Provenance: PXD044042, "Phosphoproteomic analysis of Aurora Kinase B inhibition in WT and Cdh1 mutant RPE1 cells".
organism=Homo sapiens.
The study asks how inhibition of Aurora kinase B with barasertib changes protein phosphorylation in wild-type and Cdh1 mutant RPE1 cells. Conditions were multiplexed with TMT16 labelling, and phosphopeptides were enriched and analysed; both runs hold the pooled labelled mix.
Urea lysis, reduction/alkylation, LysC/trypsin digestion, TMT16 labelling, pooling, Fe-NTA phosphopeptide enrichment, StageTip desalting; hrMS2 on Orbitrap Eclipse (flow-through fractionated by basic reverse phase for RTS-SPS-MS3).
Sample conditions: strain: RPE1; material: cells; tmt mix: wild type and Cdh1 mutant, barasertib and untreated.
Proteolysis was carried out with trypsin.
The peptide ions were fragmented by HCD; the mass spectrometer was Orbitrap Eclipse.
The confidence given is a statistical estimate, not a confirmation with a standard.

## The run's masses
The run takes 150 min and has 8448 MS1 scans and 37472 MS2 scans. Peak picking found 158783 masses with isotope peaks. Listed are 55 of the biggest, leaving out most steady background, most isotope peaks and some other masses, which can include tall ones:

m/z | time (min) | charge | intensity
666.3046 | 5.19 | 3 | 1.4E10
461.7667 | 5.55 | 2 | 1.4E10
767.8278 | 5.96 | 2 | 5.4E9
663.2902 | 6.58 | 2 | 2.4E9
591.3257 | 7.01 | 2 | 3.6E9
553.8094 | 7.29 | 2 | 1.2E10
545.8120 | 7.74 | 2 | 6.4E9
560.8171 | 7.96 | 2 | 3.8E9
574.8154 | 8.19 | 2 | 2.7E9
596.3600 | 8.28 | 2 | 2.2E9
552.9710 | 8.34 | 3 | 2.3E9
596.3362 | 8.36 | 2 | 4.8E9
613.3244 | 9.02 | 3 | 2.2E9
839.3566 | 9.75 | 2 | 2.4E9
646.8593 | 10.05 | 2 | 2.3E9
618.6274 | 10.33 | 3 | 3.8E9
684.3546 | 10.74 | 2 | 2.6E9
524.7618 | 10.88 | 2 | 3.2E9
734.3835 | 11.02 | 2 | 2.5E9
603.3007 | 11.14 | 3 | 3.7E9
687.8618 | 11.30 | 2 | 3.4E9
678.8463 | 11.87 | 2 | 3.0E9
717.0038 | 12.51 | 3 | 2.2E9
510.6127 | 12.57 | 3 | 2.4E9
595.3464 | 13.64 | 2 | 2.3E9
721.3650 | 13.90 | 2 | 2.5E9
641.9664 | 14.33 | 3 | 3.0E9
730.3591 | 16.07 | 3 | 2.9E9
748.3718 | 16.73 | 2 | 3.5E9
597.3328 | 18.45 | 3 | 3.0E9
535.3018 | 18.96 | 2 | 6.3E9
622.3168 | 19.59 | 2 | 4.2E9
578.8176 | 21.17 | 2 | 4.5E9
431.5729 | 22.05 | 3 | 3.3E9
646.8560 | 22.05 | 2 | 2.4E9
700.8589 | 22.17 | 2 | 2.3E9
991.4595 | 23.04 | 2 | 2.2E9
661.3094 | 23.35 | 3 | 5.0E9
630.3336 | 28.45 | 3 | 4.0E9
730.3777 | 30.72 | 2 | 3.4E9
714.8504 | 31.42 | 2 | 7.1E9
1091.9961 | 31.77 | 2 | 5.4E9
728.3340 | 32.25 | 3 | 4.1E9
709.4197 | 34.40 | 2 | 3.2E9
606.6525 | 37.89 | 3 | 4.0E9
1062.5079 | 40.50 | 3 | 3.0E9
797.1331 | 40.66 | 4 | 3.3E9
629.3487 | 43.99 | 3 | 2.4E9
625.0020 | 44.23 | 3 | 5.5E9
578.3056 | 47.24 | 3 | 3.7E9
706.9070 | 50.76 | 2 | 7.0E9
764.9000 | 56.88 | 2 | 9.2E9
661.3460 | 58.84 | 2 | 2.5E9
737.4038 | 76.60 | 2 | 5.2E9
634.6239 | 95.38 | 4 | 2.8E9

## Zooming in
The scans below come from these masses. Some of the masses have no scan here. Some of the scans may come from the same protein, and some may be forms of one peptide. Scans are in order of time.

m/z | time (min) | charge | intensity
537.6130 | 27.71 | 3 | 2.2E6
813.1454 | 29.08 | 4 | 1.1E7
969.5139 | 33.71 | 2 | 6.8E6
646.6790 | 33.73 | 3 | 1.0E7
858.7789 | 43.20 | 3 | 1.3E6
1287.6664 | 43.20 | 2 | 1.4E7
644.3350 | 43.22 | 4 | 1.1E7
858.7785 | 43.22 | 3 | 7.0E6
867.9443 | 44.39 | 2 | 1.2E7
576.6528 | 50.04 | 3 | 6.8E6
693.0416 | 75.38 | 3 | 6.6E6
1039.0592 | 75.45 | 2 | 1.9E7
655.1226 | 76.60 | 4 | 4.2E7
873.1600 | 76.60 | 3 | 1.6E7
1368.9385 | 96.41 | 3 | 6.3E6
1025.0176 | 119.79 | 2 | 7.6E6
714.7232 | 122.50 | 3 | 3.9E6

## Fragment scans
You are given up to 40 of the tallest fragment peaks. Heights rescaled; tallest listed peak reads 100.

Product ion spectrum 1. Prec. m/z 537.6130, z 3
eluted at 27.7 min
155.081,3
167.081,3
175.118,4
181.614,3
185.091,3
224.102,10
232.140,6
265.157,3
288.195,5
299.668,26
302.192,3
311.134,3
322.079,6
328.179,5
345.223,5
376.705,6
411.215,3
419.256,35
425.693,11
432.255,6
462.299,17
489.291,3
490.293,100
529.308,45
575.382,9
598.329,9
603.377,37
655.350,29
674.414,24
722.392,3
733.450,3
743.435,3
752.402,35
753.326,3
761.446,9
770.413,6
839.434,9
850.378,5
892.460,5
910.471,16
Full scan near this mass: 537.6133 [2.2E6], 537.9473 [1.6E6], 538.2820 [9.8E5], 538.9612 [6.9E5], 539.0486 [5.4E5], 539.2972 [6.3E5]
Fragment matches:
175.118  y1
462.299  a3
490.293  b3
575.382  a4
603.377  b4
674.414  b5
839.434  y9-H3PO4
910.471  y10-H3PO4
Top hit: [TMTpro]-GAGLALAGPT[Phospho]AGDR
Confidence: 90%
Lower-ranked matches: -

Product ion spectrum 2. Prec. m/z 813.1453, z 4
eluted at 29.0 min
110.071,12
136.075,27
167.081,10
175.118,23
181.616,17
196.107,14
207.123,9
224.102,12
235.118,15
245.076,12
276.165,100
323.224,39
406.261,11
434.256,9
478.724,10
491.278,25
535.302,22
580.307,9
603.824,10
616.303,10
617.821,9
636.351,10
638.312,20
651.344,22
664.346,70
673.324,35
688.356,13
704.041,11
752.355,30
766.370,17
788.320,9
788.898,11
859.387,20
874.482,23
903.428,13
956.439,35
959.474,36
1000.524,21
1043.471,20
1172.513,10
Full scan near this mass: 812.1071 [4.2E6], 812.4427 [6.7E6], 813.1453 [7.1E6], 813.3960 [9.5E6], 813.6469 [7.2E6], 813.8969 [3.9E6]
Fragment matches: nothing assigned
Top hit: unknown

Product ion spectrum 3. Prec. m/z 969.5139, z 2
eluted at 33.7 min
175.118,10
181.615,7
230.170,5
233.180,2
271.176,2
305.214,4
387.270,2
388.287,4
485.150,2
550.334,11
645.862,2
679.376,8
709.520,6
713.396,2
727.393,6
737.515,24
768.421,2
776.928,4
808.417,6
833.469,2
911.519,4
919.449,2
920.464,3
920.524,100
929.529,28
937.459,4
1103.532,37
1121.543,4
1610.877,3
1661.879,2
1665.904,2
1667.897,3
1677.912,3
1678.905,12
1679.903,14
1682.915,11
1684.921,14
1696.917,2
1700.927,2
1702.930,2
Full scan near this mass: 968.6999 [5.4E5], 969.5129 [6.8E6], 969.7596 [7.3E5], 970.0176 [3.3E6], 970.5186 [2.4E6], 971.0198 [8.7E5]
Fragment matches:
175.118  y1
271.176  y2-NH3
305.214  tag ion
387.270  y3
550.334  y4
645.862  b6-H3PO4(2+)
679.376  y5
709.520  a1
727.393  b7-H3PO4(2+)
737.515  b1
776.928  b8-H3PO4(2+)
808.417  y6
833.469  b9-H3PO4(2+)
919.449  y7-H2O
920.524  precursor-H3PO4(2+)
937.459  y7
1103.532  y9-H3PO4
Top hit: [TMTpro]-K[TMTpro]PS[Phospho]EEEYVIR
Confidence: 99%
Lower-ranked matches: -

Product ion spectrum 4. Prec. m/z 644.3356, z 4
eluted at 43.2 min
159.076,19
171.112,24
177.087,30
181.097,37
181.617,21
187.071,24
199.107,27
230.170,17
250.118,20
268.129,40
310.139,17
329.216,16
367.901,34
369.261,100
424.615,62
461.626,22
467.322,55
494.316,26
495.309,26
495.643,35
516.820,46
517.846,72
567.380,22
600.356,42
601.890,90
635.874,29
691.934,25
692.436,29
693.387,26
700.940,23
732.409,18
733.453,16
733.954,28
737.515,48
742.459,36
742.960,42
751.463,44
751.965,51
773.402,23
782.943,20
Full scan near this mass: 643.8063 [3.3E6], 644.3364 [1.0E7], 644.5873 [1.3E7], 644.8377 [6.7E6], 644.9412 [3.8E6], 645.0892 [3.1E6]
Fragment matches:
159.076  y2-H2O
177.087  y2
369.261  b1(2+)
467.322  b3(2+)
517.846  b4(2+)
567.380  b5(2+)
601.890  b6-H3PO4(2+)
700.940  b8-H3PO4(2+)
737.515  b1
751.463  b9-H3PO4(2+)
751.965  b9-H3PO4(2+) iso1
Top hit: [TMTpro]-K[TMTpro]PVTVS[Phospho]PTTPTSPTEGEAS
Confidence: 90%
Lower-ranked matches: -

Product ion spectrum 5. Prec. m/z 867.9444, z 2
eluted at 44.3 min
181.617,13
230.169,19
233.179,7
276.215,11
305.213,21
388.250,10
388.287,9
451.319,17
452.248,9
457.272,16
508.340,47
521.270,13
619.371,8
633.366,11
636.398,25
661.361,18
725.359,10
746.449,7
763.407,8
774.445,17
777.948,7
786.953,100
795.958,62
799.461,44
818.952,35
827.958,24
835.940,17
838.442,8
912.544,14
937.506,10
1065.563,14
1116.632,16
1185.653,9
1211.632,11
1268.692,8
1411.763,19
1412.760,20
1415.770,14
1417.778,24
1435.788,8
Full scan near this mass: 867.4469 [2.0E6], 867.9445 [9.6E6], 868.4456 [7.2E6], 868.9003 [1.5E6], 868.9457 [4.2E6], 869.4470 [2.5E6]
Fragment matches:
305.213  tag ion
451.319  y1
452.248  b1
508.340  y2
521.270  b2-H3PO4
619.371  y3-NH3
636.398  y3
725.359  b4-H3PO4
799.461  y4
818.952  precursor-H3PO4(2+)
835.940  precursor-CH4SO(2+)
838.442  b5-H3PO4
912.544  y5
1116.632  y7
1185.653  y8-H3PO4
Top hit: [TMTpro]-M[Oxidation]S[Phospho]GFIYQGK[TMTpro]
Confidence: 99%
Lower-ranked matches: -

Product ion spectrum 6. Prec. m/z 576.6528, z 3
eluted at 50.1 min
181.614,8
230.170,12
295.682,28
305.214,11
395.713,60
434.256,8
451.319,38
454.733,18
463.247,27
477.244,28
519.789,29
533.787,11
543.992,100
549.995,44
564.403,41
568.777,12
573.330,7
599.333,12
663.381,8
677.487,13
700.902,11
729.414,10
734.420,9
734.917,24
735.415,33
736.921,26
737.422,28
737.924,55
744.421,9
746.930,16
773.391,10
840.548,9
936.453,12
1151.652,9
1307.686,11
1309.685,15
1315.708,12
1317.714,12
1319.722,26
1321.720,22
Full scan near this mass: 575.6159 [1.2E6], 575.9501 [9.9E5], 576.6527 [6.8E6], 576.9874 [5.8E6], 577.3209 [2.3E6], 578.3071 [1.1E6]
Fragment matches:
295.682  b2(2+)
305.214  tag ion
395.713  b4-H3PO4(2+)
434.256  b1
451.319  y1
477.244  b5-H3PO4(2+)
533.787  b6-H3PO4(2+)
543.992  precursor-H3PO4(3+)
564.403  y2
573.330  b2-NH3
677.487  y3
840.548  y4
Top hit: [TMTpro]-ERMS[Phospho]YILK[TMTpro]
Confidence: 99%
Lower-ranked matches: -

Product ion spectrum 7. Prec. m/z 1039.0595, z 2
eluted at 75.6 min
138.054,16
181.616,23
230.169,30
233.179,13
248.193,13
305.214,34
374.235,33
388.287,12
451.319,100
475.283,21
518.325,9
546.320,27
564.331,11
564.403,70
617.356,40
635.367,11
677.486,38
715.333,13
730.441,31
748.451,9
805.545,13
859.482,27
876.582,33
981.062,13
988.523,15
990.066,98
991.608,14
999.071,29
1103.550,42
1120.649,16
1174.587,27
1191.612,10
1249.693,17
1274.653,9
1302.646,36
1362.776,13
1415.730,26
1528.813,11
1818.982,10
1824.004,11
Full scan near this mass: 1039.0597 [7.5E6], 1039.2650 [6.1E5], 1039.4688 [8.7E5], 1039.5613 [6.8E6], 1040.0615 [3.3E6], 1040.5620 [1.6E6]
Fragment matches:
305.214  tag ion
451.319  y1
475.283  b2-H3PO4
546.320  b3-H3PO4
564.403  y2
617.356  b4-H3PO4
677.486  y3
715.333  b4
730.441  b5-H3PO4
805.545  y4
859.482  b6-H3PO4
876.582  y5
988.523  b7-H3PO4
990.066  precursor-H3PO4(2+)
991.608  y6
1103.550  b8-H3PO4
1120.649  y7
1174.587  b9-H3PO4
1249.693  y8
1302.646  b10-H3PO4
1362.776  y9
1415.730  b11-H3PO4
1528.813  b12-H3PO4
Top hit: [TMTpro]-S[Phospho]TAALEEDAQILK[TMTpro]
Confidence: 95%
Lower-ranked matches: -

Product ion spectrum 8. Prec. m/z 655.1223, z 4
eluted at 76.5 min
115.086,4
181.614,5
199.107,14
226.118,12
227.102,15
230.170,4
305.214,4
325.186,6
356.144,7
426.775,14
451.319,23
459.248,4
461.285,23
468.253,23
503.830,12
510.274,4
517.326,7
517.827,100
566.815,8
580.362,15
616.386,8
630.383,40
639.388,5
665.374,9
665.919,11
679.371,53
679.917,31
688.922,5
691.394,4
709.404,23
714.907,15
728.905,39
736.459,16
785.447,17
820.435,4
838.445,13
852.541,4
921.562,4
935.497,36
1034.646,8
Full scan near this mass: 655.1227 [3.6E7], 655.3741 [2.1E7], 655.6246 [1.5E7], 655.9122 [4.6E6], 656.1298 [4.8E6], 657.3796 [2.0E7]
Fragment matches:
199.107  PE-CO internal
226.118  PQ internal
227.102  PE internal
305.214  tag ion
325.186  PQV internal
356.144  PEE internal
426.775  b2(2+)
451.319  y1
459.248  y5-H2O(2+)
461.285  b3-H3PO4(2+)
468.253  y5(2+)
510.274  b3(2+)
517.827  b4-H3PO4(2+)
566.815  b4(2+)
580.362  y2
630.383  b6-H3PO4(2+)
679.371  b6(2+)
679.917  b7-H3PO4(2+)
691.394  y3-H2O
709.404  y3
728.905  b7(2+)
736.459  b8-H3PO4(2+)
785.447  b8(2+)
820.435  y4-H2O
838.445  y4
852.541  b2
921.562  b3-H3PO4
935.497  y5
1034.646  b4-H3PO4
Top hit: [TMTpro]-K[TMTpro]DS[Phospho]IPQVLLPEEEK[TMTpro]
Confidence: 99%
Lower-ranked matches: -

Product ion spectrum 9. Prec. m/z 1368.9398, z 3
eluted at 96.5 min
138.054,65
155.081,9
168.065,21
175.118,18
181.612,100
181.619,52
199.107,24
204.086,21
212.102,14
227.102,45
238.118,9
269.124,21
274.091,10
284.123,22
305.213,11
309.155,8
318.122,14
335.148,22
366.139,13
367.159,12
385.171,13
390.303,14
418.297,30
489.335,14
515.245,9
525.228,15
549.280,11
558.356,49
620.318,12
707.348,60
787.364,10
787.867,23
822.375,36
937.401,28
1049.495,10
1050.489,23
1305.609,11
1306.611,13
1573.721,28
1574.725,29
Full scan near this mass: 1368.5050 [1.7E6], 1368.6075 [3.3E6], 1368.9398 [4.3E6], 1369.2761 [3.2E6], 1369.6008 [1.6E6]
Fragment matches: nothing assigned
Top hit: no reliable match

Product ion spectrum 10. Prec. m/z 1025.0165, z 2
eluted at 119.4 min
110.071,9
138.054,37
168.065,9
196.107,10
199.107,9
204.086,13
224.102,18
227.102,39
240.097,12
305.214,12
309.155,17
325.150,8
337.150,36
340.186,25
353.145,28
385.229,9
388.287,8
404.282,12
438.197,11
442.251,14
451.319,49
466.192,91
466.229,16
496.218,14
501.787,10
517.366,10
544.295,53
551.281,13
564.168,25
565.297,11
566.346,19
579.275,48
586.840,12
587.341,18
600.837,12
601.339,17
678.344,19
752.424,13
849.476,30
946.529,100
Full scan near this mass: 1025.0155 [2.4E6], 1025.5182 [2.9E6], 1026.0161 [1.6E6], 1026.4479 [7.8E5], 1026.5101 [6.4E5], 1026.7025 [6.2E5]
Fragment matches:
199.107  PE-CO internal
227.102  PE internal
240.097  b3-H3PO4
305.214  tag ion
337.150  b4-H3PO4
340.186  PEL internal
451.319  y1
466.192  b5-H3PO4
496.218  DPPW internal
564.168  b5
566.346  y2
579.275  b6-H3PO4
678.344  b7-H3PO4
752.424  y3
849.476  y4
946.529  y5
Top hit: [Acetyl]-AGS[Phospho]PELVVLDPPWDK[TMTpro]
Confidence: 99%
Lower-ranked matches: -

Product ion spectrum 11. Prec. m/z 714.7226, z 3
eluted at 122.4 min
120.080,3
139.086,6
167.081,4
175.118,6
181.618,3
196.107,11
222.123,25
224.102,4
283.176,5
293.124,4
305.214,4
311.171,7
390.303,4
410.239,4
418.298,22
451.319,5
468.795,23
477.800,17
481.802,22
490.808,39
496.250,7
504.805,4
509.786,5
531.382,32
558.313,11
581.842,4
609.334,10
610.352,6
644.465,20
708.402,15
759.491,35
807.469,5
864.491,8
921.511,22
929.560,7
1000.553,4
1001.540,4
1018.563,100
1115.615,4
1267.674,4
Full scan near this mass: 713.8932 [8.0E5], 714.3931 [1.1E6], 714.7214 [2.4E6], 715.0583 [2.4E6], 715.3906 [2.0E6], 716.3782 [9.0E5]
Fragment matches:
120.080  imm F
175.118  y1
196.107  y3-H2O(2+)
305.214  tag ion
311.171  PGGV internal
390.303  a1
410.239  PGGVV internal
418.298  b1
496.250  y4
509.786  y10(2+)
531.382  b2
558.313  y11(2+)
609.334  y5
644.465  b3
708.402  y6
759.491  b4
807.469  y7
864.491  y8
921.511  y9
929.560  b6-H3PO4
1000.553  y10-H2O
1001.540  y10-NH3
1018.563  y10
1115.615  y11
Top hit: [TMTpro]-LLLDTS[Phospho]PPGGVVLSSFR
Confidence: 85%
Lower-ranked matches: [TMTpro]-LLLDT[Phospho]SPPGGVVLSSFR - 15%
The site of the modification is ambiguous.

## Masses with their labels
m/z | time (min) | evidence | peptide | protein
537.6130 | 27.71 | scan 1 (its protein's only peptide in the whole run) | [TMTpro]-GAGLALAGPT[Phospho]AGDR | EPHA2 (rests on one peptide)
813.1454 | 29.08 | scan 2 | unlabelled | -
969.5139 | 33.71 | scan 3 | [TMTpro]-K[TMTpro]PS[Phospho]EEEYVIR | ARHGEF6
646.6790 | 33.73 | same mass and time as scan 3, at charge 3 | [TMTpro]-K[TMTpro]PS[Phospho]EEEYVIR | ARHGEF6
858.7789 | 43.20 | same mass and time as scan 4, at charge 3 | [TMTpro]-K[TMTpro]PVTVS[Phospho]PTTPTSPTEGEAS | DYNC1LI1
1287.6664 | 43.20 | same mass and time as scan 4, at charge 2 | [TMTpro]-K[TMTpro]PVTVS[Phospho]PTTPTSPTEGEAS | DYNC1LI1
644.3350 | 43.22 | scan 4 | [TMTpro]-K[TMTpro]PVTVS[Phospho]PTTPTSPTEGEAS | DYNC1LI1
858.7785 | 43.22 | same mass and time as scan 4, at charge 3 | [TMTpro]-K[TMTpro]PVTVS[Phospho]PTTPTSPTEGEAS | DYNC1LI1
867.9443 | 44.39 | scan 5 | [TMTpro]-M[Oxidation]S[Phospho]GFIYQGK[TMTpro] | ARHGEF6 (or a close relative)
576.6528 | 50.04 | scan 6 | [TMTpro]-ERMS[Phospho]YILK[TMTpro] | ARHGEF6
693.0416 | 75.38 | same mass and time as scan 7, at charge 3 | [TMTpro]-S[Phospho]TAALEEDAQILK[TMTpro] | ARHGEF6 (or a close relative)
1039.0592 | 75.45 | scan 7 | [TMTpro]-S[Phospho]TAALEEDAQILK[TMTpro] | ARHGEF6 (or a close relative)
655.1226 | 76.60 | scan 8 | [TMTpro]-K[TMTpro]DS[Phospho]IPQVLLPEEEK[TMTpro] | ARHGEF6
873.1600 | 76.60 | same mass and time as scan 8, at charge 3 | [TMTpro]-K[TMTpro]DS[Phospho]IPQVLLPEEEK[TMTpro] | ARHGEF6
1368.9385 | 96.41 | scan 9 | unlabelled | -
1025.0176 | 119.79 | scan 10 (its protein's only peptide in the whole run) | [Acetyl]-AGS[Phospho]PELVVLDPPWDK[TMTpro] | NSL1 (rests on one peptide)
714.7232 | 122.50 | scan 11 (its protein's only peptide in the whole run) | [TMTpro]-LLLDTS[Phospho]PPGGVVLSSFR (site uncertain) | RGL2 (rests on one peptide)

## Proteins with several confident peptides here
- Scans 3, 5, 6, 7 and 8: 5 peptides of Rho guanine nucleotide exchange factor 6 (ARHGEF6, Q15052). These scans cover residues 487-495, 610-617, 638-647, 649-661 and 682-695 of its 776 residues. 2 of the peptides could also come from a close relative.